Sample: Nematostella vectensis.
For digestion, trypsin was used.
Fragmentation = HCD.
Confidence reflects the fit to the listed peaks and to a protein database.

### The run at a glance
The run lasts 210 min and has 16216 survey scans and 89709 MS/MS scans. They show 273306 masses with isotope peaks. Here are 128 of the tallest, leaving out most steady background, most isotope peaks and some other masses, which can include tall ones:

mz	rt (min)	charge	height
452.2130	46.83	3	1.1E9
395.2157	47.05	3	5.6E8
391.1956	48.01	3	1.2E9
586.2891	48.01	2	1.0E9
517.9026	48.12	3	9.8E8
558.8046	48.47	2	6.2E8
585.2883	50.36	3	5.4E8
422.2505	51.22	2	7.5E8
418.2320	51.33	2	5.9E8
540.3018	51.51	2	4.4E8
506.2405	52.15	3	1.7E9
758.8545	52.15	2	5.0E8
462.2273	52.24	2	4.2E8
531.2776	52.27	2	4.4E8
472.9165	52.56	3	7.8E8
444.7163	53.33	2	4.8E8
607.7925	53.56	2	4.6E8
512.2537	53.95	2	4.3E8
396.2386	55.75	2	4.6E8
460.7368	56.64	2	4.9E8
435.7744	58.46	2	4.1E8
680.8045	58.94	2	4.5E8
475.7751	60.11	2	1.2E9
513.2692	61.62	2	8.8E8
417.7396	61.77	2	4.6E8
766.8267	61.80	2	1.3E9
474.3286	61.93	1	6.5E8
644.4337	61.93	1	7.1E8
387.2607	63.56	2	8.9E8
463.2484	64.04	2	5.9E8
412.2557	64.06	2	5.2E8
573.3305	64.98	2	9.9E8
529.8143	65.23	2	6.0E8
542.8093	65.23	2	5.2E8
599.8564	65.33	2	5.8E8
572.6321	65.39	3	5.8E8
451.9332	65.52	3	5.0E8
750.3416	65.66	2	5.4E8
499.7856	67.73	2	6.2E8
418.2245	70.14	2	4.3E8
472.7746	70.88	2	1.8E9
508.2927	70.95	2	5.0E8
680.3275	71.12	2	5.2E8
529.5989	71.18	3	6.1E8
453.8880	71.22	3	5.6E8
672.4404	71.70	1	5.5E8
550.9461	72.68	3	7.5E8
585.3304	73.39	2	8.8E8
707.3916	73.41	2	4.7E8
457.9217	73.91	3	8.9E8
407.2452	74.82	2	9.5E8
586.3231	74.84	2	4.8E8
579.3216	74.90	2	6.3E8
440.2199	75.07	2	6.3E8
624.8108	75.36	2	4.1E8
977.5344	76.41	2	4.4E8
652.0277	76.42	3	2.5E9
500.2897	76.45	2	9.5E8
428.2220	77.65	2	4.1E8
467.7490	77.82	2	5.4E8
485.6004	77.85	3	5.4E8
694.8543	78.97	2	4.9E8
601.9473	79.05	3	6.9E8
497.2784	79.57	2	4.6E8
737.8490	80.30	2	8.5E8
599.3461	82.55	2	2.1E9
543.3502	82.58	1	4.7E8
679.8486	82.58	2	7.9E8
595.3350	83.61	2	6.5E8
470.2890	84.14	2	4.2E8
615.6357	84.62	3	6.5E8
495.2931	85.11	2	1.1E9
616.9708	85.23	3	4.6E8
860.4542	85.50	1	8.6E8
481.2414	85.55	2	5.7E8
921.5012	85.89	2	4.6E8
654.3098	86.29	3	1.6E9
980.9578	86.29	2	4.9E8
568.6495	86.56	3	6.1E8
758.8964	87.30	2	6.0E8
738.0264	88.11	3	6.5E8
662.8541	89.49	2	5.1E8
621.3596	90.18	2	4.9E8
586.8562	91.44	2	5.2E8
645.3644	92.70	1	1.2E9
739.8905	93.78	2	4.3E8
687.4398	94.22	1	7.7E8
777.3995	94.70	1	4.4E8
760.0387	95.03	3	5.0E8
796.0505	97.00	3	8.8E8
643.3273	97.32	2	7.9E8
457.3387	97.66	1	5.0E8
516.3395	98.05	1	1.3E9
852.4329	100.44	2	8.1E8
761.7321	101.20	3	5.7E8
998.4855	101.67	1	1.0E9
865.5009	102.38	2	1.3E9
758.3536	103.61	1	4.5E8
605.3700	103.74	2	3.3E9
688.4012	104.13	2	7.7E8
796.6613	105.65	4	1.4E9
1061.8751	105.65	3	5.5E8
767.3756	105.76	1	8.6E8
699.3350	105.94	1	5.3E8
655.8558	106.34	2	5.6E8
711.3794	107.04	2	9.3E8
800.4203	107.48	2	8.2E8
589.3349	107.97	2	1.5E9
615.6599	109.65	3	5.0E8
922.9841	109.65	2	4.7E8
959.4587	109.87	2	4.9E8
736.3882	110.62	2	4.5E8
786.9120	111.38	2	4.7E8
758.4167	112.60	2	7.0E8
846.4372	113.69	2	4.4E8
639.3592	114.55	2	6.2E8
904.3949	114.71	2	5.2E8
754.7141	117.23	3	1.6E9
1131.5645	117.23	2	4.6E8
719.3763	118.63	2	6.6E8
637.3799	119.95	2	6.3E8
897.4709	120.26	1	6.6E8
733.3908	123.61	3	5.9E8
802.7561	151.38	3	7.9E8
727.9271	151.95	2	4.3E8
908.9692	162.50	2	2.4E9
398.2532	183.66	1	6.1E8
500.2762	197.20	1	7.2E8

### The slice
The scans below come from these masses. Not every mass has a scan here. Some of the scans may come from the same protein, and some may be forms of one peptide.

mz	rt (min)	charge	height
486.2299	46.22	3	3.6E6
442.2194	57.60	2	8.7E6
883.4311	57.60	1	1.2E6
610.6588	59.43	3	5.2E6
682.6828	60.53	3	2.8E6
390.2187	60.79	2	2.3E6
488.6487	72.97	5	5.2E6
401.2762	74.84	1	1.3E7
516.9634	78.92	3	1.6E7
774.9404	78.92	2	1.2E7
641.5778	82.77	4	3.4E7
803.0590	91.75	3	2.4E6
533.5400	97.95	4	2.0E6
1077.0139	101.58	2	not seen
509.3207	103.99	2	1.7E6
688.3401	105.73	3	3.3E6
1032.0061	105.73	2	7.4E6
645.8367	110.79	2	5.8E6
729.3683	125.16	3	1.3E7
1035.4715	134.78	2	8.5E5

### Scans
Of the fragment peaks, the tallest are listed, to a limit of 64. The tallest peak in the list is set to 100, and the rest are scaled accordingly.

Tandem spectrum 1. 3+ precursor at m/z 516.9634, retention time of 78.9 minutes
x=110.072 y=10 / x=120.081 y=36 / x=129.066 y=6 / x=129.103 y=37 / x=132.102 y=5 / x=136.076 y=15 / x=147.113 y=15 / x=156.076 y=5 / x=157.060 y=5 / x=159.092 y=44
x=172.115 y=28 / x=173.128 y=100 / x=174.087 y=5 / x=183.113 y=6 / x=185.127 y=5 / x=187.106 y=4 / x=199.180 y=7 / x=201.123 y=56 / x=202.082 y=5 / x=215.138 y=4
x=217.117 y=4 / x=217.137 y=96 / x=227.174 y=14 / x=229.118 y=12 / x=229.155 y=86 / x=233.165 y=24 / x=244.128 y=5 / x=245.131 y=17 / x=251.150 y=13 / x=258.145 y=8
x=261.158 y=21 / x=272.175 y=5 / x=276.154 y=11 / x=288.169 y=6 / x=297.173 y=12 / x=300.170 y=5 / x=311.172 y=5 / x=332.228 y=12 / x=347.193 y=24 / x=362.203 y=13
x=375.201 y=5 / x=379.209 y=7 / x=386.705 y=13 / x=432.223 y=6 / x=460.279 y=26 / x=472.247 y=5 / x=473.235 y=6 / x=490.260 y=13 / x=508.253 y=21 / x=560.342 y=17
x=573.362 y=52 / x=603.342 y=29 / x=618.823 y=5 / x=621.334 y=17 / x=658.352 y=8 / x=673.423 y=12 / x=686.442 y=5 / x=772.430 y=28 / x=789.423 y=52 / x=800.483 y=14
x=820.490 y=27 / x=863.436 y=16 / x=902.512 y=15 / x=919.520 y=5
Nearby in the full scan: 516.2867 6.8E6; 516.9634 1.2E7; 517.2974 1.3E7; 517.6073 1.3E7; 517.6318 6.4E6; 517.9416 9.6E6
Ion assignments:
ion	m/z
imm. H	110.072
y1-H2O	129.103
y1	147.113
b2	251.150
y2-H2O	258.145
y2	276.154
b5 2+	311.172
y3	347.193
b6 2+	375.201
b3	379.209
b7 2+	432.223
y4	460.279
b4	508.253
y5	573.362
b5	621.334
y6	686.442
y7	800.483
b7	863.436
Candidate: LHQELQNILLAEK
Match confidence: confident
Next best: none
From: Uncharacterized protein (NEMVEDRAFT_v1g232720, A7S562)

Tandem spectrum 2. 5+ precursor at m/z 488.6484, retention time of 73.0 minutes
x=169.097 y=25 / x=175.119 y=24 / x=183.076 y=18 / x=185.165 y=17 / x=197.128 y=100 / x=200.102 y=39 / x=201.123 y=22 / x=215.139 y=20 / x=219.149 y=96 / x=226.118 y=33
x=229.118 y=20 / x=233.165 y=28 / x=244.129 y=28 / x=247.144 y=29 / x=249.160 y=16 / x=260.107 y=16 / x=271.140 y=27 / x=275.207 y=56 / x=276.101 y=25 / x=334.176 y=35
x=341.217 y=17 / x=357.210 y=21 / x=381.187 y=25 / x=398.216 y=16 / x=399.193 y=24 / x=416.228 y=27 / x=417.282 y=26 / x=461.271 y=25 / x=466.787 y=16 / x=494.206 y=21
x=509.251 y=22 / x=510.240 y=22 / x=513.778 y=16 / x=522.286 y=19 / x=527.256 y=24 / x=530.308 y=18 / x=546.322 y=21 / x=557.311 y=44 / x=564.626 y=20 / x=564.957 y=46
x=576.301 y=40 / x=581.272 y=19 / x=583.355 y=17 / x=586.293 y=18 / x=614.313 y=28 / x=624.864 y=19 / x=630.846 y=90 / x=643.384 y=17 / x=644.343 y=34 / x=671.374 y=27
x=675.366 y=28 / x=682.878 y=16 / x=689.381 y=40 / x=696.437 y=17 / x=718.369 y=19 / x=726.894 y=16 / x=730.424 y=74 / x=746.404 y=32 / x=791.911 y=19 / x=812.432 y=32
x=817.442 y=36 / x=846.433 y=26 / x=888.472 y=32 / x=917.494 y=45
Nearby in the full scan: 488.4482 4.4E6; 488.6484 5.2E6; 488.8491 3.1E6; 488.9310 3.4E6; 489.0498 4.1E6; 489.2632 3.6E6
Ion assignments:
ion	m/z
b2-NH3	183.076
b2	200.102
b3	271.140
y2	275.207
int DKL	357.210
b4-H2O	381.187
b4	399.193
y4	417.282
b5-H2O	509.251
b5	527.256
y5	546.322
b6-NH3	581.272
y17 3+	614.313
y6	675.366
y14 2+	726.894
y7	746.404
y8	817.442
y16-H2O 2+	846.433
y9	888.472
Candidate: QAAQQAMQEAHDKLAAAEEAAKK at M+1
Match confidence: confident
Next best: none
From: Uncharacterized protein (NEMVEDRAFT_v1g232720, A7S562)

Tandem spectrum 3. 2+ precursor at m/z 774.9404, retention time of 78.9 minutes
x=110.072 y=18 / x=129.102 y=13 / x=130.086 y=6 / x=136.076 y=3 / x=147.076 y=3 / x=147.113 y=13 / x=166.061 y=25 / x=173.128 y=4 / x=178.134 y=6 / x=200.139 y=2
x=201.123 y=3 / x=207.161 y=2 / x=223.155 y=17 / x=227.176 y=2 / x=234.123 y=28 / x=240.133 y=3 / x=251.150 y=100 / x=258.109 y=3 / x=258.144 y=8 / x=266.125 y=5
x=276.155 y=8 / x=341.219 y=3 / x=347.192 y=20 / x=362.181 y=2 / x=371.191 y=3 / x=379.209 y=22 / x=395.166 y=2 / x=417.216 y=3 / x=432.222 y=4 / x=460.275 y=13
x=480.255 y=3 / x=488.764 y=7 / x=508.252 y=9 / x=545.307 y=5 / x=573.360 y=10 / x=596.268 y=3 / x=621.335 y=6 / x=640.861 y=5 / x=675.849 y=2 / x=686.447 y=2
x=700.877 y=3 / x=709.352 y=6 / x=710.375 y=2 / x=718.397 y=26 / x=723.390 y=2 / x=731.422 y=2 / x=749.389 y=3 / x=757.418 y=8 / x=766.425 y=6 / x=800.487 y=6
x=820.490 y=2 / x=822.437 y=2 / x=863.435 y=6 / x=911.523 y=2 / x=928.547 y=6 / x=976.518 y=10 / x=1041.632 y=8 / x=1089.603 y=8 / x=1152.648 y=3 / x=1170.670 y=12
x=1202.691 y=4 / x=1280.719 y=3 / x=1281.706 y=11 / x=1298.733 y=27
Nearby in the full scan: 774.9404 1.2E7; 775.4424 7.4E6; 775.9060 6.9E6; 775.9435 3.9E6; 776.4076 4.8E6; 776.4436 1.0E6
Same neutral mass as scan 1, at another charge and at about the same time. Recurring here: that scan's b7 2+, y1, y2, y3, y4, y5, y6 and y7.
Ion assignments:
ion	m/z
imm. H	110.072
y1-H2O	129.102
y1-NH3	130.086
y1	147.113
a2	223.155
int IL	227.176
b2	251.150
int QE	258.109
y2-H2O	258.144
int HQ	266.125
y2	276.155
int NIL	341.219
y3	347.192
b3-NH3	362.181
int QEL	371.191
b3	379.209
int HQE	395.166
b7 2+	432.222
y4	460.275
b8-NH3 2+	480.255
b8 2+	488.764
b4	508.252
b9 2+	545.307
y5	573.360
b5	621.335
y11-H2O 2+	640.861
y6	686.447
y12 2+	718.397
b6	749.389
prec-NH3 2+	766.425
y7	800.487
b7	863.435
y8-NH3	911.523
y8	928.547
b8	976.518
y9	1041.632
b9	1089.603
y10	1170.670
b10	1202.691
y11-H2O	1280.719
y11-NH3	1281.706
y11	1298.733
Candidate: LHQELQNILLAEK
Match confidence: confident
Next best: none
From: Uncharacterized protein (NEMVEDRAFT_v1g232720, A7S562)

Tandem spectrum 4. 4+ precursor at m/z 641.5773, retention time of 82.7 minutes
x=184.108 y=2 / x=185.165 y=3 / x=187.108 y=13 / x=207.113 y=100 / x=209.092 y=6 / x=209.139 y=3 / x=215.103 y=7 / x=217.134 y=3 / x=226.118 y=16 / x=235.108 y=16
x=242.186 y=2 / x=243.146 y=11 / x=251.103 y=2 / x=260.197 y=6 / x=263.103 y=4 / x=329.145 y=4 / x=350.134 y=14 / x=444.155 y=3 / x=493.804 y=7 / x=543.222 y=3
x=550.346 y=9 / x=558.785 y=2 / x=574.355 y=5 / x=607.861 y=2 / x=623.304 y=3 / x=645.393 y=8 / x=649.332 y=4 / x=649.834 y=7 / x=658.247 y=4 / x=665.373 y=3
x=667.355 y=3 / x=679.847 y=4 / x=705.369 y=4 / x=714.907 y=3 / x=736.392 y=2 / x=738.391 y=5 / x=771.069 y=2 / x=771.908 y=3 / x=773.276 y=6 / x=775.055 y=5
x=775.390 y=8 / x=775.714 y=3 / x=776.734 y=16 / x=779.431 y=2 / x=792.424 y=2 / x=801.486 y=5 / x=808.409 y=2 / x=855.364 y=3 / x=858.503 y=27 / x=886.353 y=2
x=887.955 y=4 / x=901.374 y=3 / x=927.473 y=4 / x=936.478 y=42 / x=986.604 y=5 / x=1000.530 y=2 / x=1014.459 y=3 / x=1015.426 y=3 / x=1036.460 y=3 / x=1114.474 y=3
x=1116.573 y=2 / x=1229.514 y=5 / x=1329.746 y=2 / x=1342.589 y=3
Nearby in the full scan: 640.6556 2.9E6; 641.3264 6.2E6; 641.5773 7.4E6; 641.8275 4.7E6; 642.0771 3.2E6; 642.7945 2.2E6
Ion assignments:
ion	m/z
int DV-CO	187.108
a2	207.113
int DV	215.103
b2	235.108
y2-H2O	242.186
int NK	243.146
y2	260.197
int FD	263.103
int DVN	329.145
b3	350.134
int PGC[Carbamidomethyl]E	444.155
y11 2+	493.804
int PGC[Carbamidomethyl]EV	543.222
y12 2+	550.346
y6	574.355
y13 2+	607.861
y7	645.393
int PGC[Carbamidomethyl]EVD	658.247
y14 2+	665.373
y20 3+	667.355
y21 3+	705.369
y15 2+	714.907
y22 3+	738.391
y23 3+	776.734
y16 2+	779.431
y9	801.486
y10	858.503
y18 2+	887.955
y19-H2O 2+	927.473
y19 2+	936.478
y11	986.604
y20 2+	1000.530
y14	1329.746
Candidate: SFDVNKPGC[Carbamidomethyl]EVDDLKGGVAGGSILK at M+1
Match confidence: probable
Next best: none
From: protein-synthesizing GTPase (NEMVEDRAFT_v1g187927, A7SBR9)

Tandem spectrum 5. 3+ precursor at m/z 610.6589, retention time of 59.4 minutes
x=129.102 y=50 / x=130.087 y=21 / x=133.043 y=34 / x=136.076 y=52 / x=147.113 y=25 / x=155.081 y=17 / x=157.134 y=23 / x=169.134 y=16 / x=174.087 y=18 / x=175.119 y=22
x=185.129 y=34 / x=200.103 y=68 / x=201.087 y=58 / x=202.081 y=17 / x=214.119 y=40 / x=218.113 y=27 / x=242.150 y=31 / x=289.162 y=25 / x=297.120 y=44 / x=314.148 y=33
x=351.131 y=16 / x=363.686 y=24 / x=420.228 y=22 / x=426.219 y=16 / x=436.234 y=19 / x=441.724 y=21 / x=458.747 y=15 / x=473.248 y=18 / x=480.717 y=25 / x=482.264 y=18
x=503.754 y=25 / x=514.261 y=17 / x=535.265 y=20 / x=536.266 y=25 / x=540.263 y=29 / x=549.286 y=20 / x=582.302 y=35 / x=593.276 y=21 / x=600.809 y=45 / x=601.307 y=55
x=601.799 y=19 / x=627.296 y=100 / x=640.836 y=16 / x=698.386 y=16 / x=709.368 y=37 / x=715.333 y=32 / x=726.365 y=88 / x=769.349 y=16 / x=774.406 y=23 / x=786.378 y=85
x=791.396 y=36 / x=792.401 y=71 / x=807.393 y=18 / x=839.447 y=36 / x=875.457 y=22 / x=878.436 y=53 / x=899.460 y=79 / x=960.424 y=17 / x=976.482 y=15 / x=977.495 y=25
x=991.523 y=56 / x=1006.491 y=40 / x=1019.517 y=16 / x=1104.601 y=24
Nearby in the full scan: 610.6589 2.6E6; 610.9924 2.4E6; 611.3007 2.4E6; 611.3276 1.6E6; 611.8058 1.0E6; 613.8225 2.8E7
Ion assignments:
ion	m/z
a2	157.134
y1	175.119
b2	185.129
y3	289.162
y6 2+	314.148
y7 2+	363.686
y8 2+	420.228
y4	426.219
y5	540.263
y16 3+	549.286
y6	627.296
y13 2+	640.836
y14 2+	709.368
y7	726.365
b16-NH3 2+	791.396
y8	839.447
b9	878.436
b10	991.523
b11	1104.601
Candidate: LAVEHGVDGIIVSNHGGR
Match confidence: probable
Next best: LAVDHGVDAIIVSNHGGR (unlikely)
Different peptides fit this precursor.
From: (S)-2-hydroxy-acid oxidase (NEMVEDRAFT_v1g231282, A7T0W7)

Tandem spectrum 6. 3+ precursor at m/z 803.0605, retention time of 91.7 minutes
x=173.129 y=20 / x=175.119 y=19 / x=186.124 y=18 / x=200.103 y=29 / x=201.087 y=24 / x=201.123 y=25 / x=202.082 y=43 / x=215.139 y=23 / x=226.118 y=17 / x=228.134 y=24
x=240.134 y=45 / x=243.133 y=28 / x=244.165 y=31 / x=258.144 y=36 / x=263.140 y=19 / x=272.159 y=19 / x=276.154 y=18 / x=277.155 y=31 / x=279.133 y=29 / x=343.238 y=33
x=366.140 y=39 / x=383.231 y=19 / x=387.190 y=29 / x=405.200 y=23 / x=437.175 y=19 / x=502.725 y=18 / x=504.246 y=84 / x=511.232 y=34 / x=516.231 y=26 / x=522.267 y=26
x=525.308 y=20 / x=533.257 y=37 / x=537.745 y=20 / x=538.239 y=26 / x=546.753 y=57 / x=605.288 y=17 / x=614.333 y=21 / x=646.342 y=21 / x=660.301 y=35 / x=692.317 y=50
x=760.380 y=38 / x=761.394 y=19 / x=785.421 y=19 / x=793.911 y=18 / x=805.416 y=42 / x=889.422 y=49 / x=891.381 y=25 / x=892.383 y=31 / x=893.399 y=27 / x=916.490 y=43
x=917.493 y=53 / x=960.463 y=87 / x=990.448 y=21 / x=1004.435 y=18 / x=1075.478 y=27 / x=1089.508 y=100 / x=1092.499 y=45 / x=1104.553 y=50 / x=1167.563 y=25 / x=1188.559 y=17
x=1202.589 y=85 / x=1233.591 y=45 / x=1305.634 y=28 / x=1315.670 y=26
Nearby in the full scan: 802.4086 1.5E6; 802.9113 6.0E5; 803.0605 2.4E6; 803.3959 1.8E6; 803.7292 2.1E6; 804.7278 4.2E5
Ion assignments:
ion	m/z
int AQ	200.103
int AE	201.087
int LE-CO	215.139
int NL	228.134
b2-NH3	240.134
int LE	243.133
y2-H2O	258.144
y2	276.154
y3-H2O	387.190
y3	405.200
b9-NH3 2+	502.725
b9 2+	511.232
y4-NH3	516.231
y4	533.257
b10-H2O 2+	537.745
b10-NH3 2+	538.239
b10 2+	546.753
y5	646.342
y6	760.380
y7	889.422
b8	893.399
y8	960.463
b9-NH3	1004.435
b10-NH3	1075.478
y9	1089.508
b10	1092.499
b11-NH3	1188.559
y10	1202.589
y11	1315.670
Candidate: QKYSDAEAQAILEAENLQEEK
Match confidence: confident
Next best: none
From: Uncharacterized protein (NEMVEDRAFT_v1g232720, A7S562)

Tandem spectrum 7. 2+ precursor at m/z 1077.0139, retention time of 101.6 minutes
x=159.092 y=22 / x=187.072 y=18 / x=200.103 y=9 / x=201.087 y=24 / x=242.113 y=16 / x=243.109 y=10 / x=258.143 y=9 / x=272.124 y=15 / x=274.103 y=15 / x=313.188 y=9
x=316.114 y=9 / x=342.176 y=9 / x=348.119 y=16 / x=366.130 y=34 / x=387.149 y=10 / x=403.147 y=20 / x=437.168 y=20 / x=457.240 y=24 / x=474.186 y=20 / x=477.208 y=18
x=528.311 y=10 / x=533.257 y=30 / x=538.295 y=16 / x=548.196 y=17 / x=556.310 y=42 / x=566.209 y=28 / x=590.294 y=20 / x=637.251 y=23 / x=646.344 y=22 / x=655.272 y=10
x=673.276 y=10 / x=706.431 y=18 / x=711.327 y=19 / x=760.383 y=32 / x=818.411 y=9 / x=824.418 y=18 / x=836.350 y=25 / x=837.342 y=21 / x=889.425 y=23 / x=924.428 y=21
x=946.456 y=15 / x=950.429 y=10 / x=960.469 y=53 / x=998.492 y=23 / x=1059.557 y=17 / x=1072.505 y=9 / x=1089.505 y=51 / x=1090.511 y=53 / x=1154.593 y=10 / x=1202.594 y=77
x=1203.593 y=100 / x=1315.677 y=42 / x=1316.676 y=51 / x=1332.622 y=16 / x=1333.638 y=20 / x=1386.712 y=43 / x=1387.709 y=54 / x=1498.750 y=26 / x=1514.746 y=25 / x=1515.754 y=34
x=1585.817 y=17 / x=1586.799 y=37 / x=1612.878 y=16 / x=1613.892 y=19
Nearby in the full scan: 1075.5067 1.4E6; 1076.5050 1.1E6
Ion assignments:
ion	m/z
y2-H2O	258.143
int AEA	272.124
int SDA	274.103
int QAI	313.188
int DAE	316.114
b3-H2O	348.119
b3	366.130
int QEE	387.149
int SDAE	403.147
b4	437.168
y4	533.257
b5-H2O	548.196
b5	566.209
b6	637.251
y5	646.344
y6	760.383
b8	836.350
y7	889.425
y8	960.469
y9	1089.505
y9 iso1	1090.511
y10	1202.594
y10 iso1	1203.593
y11	1315.677
y11 iso1	1316.676
y12	1386.712
y12 iso1	1387.709
y14	1585.817
Candidate: YSDAEAQAILEAENLQEEK at M+2
Match confidence: probable
Next best: none
From: Uncharacterized protein (NEMVEDRAFT_v1g232720, A7S562)

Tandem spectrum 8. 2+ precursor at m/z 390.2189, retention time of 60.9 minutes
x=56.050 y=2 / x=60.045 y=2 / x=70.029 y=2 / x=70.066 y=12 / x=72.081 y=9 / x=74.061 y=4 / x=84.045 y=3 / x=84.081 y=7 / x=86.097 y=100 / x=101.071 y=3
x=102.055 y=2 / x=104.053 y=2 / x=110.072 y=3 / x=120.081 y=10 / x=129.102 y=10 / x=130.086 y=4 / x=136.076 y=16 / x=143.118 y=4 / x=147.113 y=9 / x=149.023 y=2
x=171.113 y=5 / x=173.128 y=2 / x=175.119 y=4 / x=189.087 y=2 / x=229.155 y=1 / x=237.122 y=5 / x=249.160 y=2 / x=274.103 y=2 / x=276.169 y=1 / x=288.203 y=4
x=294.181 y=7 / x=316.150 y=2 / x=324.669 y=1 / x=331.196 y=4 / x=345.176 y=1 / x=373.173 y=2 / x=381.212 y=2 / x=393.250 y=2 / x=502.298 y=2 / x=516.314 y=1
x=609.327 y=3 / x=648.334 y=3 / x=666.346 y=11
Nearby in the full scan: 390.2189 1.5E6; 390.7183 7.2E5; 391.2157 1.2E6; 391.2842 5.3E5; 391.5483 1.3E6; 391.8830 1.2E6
Ion assignments:
ion	m/z
imm. V	72.081
imm. T	74.061
imm. K-NH3	84.081
imm. L/I	86.097
imm. F	120.081
y1-H2O	129.102
y1-NH3	130.086
a2	143.118
y1	147.113
b2	171.113
int GTD	274.103
y2-H2O	276.169
y2	294.181
int TDV	316.150
y6-H2O 2+	324.669
int GTDV	373.173
prec-H2O 2+	381.212
y3	393.250
y5	609.327
y6-H2O	648.334
y6	666.346
Candidate: LGTDVFK
Match confidence: confident
Next best: none
From: (S)-2-hydroxy-acid oxidase (NEMVEDRAFT_v1g231282, A7T0W7)

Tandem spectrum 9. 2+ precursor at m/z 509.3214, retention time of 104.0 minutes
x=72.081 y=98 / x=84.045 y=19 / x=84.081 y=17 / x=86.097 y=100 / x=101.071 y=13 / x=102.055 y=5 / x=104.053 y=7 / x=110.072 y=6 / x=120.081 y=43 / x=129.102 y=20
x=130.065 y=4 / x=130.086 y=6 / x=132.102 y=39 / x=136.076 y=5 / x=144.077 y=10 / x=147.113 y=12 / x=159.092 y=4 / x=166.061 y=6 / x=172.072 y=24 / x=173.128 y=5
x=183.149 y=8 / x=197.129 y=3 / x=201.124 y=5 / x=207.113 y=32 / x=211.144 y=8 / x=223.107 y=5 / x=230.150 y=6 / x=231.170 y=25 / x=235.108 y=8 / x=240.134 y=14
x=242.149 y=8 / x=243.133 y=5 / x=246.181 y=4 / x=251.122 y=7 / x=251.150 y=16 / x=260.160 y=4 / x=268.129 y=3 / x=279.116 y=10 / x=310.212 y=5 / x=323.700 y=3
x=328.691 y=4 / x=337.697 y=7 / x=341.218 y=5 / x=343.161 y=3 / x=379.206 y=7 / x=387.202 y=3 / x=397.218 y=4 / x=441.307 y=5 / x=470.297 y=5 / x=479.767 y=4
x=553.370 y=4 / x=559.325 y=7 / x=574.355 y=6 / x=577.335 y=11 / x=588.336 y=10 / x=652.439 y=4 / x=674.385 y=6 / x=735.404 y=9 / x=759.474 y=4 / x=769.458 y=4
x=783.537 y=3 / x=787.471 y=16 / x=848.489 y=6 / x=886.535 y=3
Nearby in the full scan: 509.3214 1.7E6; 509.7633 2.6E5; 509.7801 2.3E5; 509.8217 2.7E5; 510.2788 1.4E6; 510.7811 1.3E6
Ion assignments:
ion	m/z
imm. V	72.081
imm. K-NH3	84.081
imm. L/I	86.097
imm. F	120.081
y1	132.102
int LP-CO	183.149
a2	207.113
int LP	211.144
int TK	230.150
y2	231.170
b2	235.108
int PIV	310.212
b6-H2O 2+	328.691
b6 2+	337.697
y4	441.307
b5-H2O	559.325
b5	577.335
b6	674.385
a7	759.474
b7-H2O	769.458
y7	783.537
b7	787.471
b8	886.535
Candidate: SFTKLPIVL
Match confidence: probable
Next best: none
From: (S)-2-hydroxy-acid oxidase (NEMVEDRAFT_v1g231282, A7T0W7)

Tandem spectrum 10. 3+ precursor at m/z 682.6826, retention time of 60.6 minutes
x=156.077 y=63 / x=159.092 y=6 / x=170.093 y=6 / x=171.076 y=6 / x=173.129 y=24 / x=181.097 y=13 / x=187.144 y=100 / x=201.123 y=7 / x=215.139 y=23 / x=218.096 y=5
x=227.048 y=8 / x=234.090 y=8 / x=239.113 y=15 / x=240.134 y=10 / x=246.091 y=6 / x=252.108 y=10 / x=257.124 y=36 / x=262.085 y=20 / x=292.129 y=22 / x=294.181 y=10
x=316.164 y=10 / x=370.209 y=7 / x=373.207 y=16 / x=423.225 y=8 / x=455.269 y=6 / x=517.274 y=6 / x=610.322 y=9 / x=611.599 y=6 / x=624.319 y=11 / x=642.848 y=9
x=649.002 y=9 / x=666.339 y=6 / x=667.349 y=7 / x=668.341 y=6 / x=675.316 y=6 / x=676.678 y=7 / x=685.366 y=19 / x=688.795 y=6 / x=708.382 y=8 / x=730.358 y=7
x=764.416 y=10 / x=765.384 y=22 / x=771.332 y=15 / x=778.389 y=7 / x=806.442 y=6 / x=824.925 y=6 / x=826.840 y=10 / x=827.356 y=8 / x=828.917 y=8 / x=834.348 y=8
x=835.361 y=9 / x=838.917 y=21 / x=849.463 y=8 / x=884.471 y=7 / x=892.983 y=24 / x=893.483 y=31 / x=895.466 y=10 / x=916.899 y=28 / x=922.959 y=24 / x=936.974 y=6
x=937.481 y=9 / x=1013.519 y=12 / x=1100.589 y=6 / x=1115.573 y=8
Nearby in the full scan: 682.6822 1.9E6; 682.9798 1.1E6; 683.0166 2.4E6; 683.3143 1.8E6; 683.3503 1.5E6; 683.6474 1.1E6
Ion assignments:
ion	m/z
y1	156.077
a2	234.090
y2-H2O	239.113
y2	257.124
b2	262.085
int PAF	316.164
y3	370.209
y4	517.274
b12 2+	624.319
y18 3+	649.002
y6-H2O	667.349
prec-H2O 3+	676.678
y6	685.366
y14 2+	764.416
b15 2+	765.384
b16 2+	838.917
y16 2+	849.463
y17-NH3 2+	884.471
y17 2+	892.983
y17 2+ iso1	893.483
b17 2+	895.466
b18-H2O 2+	936.974
b18-NH3 2+	937.481
b10	1013.519
Candidate: TC[Carbamidomethyl]SGLARPIGPHNPAFITH
Match confidence: confident
Next best: none
From: Uncharacterized protein (NEMVEDRAFT_v1g232720, A7S562)

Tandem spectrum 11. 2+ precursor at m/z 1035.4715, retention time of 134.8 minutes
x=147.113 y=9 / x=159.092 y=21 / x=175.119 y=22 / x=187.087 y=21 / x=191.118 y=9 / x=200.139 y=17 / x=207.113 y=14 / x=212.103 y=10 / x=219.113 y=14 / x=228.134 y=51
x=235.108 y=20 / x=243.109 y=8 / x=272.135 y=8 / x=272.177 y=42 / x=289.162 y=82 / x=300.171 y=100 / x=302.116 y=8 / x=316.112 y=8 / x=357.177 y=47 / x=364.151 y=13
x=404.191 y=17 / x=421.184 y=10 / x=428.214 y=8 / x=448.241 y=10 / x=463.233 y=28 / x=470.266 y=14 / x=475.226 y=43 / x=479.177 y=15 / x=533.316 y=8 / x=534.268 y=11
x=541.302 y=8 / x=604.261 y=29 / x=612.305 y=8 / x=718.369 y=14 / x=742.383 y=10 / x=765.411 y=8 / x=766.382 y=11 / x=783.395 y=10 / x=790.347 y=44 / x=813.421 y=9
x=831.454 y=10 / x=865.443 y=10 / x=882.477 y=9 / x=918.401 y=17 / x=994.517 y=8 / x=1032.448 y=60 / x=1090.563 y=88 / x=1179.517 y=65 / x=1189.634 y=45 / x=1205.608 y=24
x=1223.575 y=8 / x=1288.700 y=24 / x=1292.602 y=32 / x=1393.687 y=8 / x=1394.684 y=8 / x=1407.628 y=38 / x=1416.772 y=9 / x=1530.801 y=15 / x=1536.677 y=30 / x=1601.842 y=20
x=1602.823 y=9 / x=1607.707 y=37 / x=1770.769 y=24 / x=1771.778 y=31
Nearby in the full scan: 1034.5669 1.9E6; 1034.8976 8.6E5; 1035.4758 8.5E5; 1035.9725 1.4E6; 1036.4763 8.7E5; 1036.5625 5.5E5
Ion assignments:
ion	m/z
imm. W	159.092
y1	175.119
int YA-CO	207.113
int YA	235.108
int NQ	243.109
y2-NH3	272.135
a2	272.177
y2	289.162
b2	300.171
int AED	316.112
int YAE	364.151
y3	404.191
int WYA	421.184
b3	463.233
y4	475.226
int YAED	479.177
b4	534.268
y6	790.347
y7	918.401
y8	1032.448
y9	1179.517
y10	1292.602
y11	1407.628
y12	1536.677
y13	1607.707
y14	1770.769
y14 iso1	1771.778
Candidate: LWYAEDLFNQWEADNR
Match confidence: confident
Next best: none
From: Uncharacterized protein (NEMVEDRAFT_v1g245862, A7SKF1)
Likely interfering peptide: AFLSAADGIDDVEFGIVSDK [z=2] - y1 147.113, b2 219.113, y4 448.241, y7 765.411, y11 1223.575, y13 1393.687

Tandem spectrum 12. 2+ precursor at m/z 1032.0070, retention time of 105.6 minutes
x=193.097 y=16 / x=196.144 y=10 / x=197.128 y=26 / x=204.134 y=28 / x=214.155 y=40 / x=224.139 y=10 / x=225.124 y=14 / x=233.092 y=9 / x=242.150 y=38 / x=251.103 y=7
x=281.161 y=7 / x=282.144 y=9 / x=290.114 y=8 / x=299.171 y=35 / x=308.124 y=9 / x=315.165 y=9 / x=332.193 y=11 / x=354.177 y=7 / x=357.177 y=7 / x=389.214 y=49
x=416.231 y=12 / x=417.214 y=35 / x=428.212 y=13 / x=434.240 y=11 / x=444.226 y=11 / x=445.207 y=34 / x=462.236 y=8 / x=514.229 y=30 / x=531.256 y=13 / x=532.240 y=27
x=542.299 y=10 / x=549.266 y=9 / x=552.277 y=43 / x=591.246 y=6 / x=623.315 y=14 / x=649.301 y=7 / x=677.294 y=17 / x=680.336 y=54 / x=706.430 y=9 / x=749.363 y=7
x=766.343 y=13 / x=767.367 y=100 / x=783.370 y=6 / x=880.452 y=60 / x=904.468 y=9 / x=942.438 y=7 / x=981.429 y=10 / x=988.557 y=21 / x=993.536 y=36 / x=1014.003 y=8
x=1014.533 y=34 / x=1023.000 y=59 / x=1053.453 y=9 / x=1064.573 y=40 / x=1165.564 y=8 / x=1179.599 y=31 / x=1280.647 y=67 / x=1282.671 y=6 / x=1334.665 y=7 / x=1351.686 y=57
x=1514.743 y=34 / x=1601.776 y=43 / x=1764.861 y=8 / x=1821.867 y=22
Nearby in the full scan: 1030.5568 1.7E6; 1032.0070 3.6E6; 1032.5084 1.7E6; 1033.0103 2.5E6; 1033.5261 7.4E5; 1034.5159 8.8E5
Ion assignments:
ion	m/z
y2	204.134
a2	214.155
b2-H2O	224.139
b2-NH3	225.124
int YS-H2O	233.092
b2	242.150
int YS	251.103
b3-H2O	281.161
b3-NH3	282.144
int GYS-H2O	290.114
b3	299.171
int GYS	308.124
y3-NH3	315.165
y3	332.193
y4	389.214
a4	434.240
b4-H2O	444.226
b4-NH3	445.207
b4	462.236
b5-H2O	531.256
b5-NH3	532.240
b5	549.266
y5	552.277
y6	623.315
y7	680.336
y8-H2O	749.363
b7-NH3	766.343
y8	767.367
b7	783.370
y9	880.452
b9-H2O	981.429
y10	993.536
prec-H2O 2+	1023.000
b10-NH3	1053.453
y11	1064.573
y12	1179.599
y13	1280.647
y14-NH3	1334.665
y14	1351.686
y15	1514.743
y16	1601.776
y18	1821.867
Candidate: QLGYSYATDALLSGAYGQGK
Match confidence: confident
Next best: none
From: SRCR domain-containing protein (NEMVEDRAFT_v1g124706, A7SND8)

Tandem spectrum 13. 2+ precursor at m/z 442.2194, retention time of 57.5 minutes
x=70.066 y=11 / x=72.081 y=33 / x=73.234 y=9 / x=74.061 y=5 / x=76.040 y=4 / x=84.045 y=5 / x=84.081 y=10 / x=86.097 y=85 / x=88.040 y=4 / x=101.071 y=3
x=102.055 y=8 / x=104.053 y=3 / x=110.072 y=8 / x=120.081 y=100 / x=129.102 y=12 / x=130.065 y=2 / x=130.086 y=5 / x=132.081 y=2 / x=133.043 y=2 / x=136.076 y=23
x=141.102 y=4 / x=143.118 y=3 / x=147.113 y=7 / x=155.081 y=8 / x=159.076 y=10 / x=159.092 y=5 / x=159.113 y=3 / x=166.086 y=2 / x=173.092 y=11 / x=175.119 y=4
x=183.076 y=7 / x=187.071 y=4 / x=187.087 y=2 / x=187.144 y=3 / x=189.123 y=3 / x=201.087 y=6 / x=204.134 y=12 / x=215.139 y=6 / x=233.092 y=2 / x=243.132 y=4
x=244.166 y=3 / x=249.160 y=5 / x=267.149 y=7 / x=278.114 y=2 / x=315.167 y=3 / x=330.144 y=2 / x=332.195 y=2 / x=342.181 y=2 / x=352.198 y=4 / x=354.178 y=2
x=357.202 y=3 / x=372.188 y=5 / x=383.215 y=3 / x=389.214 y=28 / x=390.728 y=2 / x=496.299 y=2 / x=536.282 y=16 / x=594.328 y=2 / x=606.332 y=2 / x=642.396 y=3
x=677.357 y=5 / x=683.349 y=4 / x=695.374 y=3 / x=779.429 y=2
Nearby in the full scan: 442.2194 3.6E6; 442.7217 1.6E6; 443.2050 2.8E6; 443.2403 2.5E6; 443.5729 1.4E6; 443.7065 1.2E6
Ion assignments:
ion	m/z
imm. E-H2O	84.045
imm. K-NH3	84.081
imm. Q	101.071
a1	102.055
imm. F	120.081
y1-H2O	129.102
y1-NH3	130.086
y1	147.113
a2	173.092
b2-H2O	183.076
b2	201.087
y2	204.134
y3-NH3	315.167
b3-H2O	330.144
y3	332.195
y6 2+	342.181
y4-NH3	372.188
y4	389.214
y5	536.282
y6	683.349
Candidate: EAFFGQGK
Match confidence: confident
Next best: none
From: SRCR domain-containing protein (NEMVEDRAFT_v1g124706, A7SND8)

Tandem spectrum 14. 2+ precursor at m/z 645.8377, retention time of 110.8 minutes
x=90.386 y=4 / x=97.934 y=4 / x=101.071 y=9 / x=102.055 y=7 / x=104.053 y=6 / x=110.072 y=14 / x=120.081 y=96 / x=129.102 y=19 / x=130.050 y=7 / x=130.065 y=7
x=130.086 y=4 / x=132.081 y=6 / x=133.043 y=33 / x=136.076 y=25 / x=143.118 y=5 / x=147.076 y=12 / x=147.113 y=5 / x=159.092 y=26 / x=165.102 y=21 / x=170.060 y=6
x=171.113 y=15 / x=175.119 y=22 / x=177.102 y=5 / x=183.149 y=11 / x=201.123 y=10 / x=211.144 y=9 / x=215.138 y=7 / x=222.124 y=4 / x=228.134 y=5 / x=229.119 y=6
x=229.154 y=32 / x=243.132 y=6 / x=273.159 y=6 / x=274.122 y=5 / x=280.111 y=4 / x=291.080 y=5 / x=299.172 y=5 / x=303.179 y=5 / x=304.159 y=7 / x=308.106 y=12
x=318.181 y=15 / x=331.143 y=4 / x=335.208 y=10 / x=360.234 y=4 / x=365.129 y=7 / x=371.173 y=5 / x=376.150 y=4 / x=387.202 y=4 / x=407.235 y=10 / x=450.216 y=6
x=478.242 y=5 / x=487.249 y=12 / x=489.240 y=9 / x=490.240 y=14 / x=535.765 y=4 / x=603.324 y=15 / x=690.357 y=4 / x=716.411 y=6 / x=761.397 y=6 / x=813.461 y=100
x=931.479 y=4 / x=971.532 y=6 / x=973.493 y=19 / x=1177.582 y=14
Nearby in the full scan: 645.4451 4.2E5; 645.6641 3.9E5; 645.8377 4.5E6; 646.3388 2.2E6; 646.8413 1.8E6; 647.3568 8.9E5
Ion assignments:
ion	m/z
imm. E	102.055
imm. F	120.081
imm. C(cam)	133.043
a2	143.118
imm. W	159.092
b2	171.113
y1	175.119
int PI-CO	183.149
int PI	211.144
int FC[Carbamidomethyl]-CO	280.111
y2	304.159
int FC[Carbamidomethyl]	308.106
b3	318.181
int GFC[Carbamidomethyl]	365.129
int C[Carbamidomethyl]PI	371.173
y6 2+	407.235
y7-H2O 2+	478.242
y7 2+	487.249
y3	490.240
y4	603.324
y5	716.411
y6	813.461
y7	973.493
y9	1177.582
Candidate: IGFC[Carbamidomethyl]PILWER
Match confidence: confident
Next best: none
From: SRCR domain-containing protein (NEMVEDRAFT_v1g124706, A7SND8)

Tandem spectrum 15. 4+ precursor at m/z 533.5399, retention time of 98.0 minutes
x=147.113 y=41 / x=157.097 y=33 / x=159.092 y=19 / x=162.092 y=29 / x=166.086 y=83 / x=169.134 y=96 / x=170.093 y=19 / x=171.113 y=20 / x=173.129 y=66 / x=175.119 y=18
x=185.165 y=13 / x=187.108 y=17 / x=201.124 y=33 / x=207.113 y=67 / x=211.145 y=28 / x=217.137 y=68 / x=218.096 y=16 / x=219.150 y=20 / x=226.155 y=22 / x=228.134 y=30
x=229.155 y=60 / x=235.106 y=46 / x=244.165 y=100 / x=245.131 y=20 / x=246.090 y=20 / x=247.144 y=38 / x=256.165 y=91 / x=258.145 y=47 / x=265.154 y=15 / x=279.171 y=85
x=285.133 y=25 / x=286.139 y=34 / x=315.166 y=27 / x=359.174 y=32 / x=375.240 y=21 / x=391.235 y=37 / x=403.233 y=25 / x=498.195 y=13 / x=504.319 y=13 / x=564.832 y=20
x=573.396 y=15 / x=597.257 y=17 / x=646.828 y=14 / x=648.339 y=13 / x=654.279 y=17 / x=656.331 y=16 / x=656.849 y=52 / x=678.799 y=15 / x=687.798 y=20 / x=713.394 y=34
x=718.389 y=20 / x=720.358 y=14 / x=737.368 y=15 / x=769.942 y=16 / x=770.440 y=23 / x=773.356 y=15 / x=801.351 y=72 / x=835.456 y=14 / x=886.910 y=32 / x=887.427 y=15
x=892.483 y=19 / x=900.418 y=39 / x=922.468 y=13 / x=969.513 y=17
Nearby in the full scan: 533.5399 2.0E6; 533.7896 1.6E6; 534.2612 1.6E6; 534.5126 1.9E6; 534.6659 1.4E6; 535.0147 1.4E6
Ion assignments:
ion	m/z
y1	147.113
a2	207.113
y2-H2O	226.155
b2	235.106
y2	244.165
int SIN	315.166
int INM	359.174
y3	391.235
y4	504.319
y11-NH3 2+	648.339
y11 2+	656.849
y12 2+	713.394
y13 2+	769.942
y13 2+ iso1	770.440
y14 2+	835.456
y15 2+	892.483
y8	969.513
Candidate: FSINMLITNKDNHVIFPK
Match confidence: confident
Next best: none
From: Uncharacterized protein (NEMVEDRAFT_v1g245862, A7SKF1)

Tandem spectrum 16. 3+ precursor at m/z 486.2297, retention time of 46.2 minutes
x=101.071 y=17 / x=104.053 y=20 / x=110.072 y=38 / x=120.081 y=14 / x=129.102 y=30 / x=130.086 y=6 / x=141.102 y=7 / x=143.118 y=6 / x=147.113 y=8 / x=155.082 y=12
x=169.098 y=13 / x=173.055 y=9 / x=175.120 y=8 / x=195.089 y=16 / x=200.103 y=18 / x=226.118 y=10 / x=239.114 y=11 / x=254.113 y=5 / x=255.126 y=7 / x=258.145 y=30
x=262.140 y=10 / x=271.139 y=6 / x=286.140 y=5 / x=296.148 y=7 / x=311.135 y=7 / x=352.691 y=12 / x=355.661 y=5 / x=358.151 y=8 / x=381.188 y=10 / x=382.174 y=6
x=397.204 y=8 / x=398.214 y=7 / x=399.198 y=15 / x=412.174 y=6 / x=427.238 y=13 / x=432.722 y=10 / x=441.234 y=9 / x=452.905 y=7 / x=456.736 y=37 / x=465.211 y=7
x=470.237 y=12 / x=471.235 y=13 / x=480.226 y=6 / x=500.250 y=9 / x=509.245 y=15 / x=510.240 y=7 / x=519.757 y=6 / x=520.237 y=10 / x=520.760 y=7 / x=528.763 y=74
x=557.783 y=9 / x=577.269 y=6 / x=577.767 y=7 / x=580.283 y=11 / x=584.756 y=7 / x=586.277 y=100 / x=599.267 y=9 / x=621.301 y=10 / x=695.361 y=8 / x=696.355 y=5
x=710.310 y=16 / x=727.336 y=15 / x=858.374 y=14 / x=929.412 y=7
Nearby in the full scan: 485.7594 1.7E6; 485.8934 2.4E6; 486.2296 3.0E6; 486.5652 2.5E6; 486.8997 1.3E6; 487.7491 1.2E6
Ion assignments:
ion	m/z
a1	101.071
imm. M	104.053
imm. H	110.072
y1-H2O	129.102
y1-NH3	130.086
y1	147.113
b2	200.103
b3-NH3	254.113
y2	262.140
b3	271.139
y6-NH3 2+	355.661
b4-H2O	381.188
b4-NH3	382.174
b4	399.198
y8 2+	465.211
y4	470.237
b5-H2O	509.245
y9-H2O 2+	520.237
b6-H2O	580.283
y10-NH3 2+	584.756
y6-NH3	710.310
y6	727.336
y7	858.374
y8	929.412
Candidate: QAAQQAMQEAHDK at M+1
Match confidence: confident
Next best: none
From: Uncharacterized protein (NEMVEDRAFT_v1g232720, A7S562)

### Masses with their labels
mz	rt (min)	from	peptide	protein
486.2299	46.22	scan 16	QAAQQAMQEAHDK at M+1	Uncharacterized protein (A7S562)
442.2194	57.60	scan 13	EAFFGQGK	SRCR domain-containing protein (A7SND8)
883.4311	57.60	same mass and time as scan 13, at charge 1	EAFFGQGK	SRCR domain-containing protein (A7SND8)
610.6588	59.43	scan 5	LAVEHGVDGIIVSNHGGR	(S)-2-hydroxy-acid oxidase (A7T0W7)
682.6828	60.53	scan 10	TC[Carbamidomethyl]SGLARPIGPHNPAFITH	Uncharacterized protein (A7S562)
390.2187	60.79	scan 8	LGTDVFK	(S)-2-hydroxy-acid oxidase (A7T0W7)
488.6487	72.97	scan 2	QAAQQAMQEAHDKLAAAEEAAKK at M+1	Uncharacterized protein (A7S562)
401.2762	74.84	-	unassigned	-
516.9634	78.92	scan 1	LHQELQNILLAEK	Uncharacterized protein (A7S562)
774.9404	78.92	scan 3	LHQELQNILLAEK	Uncharacterized protein (A7S562)
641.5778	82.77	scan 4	SFDVNKPGC[Carbamidomethyl]EVDDLKGGVAGGSILK at M+1	protein-synthesizing GTPase (A7SBR9)
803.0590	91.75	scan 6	QKYSDAEAQAILEAENLQEEK	Uncharacterized protein (A7S562)
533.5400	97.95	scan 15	FSINMLITNKDNHVIFPK	Uncharacterized protein (A7SKF1)
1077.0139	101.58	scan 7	YSDAEAQAILEAENLQEEK at M+2	Uncharacterized protein (A7S562)
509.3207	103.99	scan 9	SFTKLPIVL	(S)-2-hydroxy-acid oxidase (A7T0W7)
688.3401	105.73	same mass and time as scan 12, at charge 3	QLGYSYATDALLSGAYGQGK	SRCR domain-containing protein (A7SND8)
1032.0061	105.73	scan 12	QLGYSYATDALLSGAYGQGK	SRCR domain-containing protein (A7SND8)
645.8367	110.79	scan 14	IGFC[Carbamidomethyl]PILWER	SRCR domain-containing protein (A7SND8)
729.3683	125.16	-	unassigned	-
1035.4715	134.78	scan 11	LWYAEDLFNQWEADNR	Uncharacterized protein (A7SKF1)

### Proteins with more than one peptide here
- Scans 1, 2, 3, 6, 7, 10 and 16: 6 peptides of Uncharacterized protein (NEMVEDRAFT_v1g232720, A7S562). These scans cover residues 40-60, 69-81, 155-177 and 191-209 of its 423 residues.
- Scans 5, 8 and 9: 3 peptides of (S)-2-hydroxy-acid oxidase (NEMVEDRAFT_v1g231282, A7T0W7). These scans cover residues 209-217, 228-245 and 278-284 of its 351 residues.
- Scans 11 and 15: 2 peptides of Uncharacterized protein (NEMVEDRAFT_v1g245862, A7SKF1). These scans cover residues 89-106 and 152-167 of its 179 residues.
- Scans 12, 13 and 14: 3 peptides of SRCR domain-containing protein (NEMVEDRAFT_v1g124706, A7SND8). These scans cover residues 38-57, 74-83 and 159-166 of its 207 residues.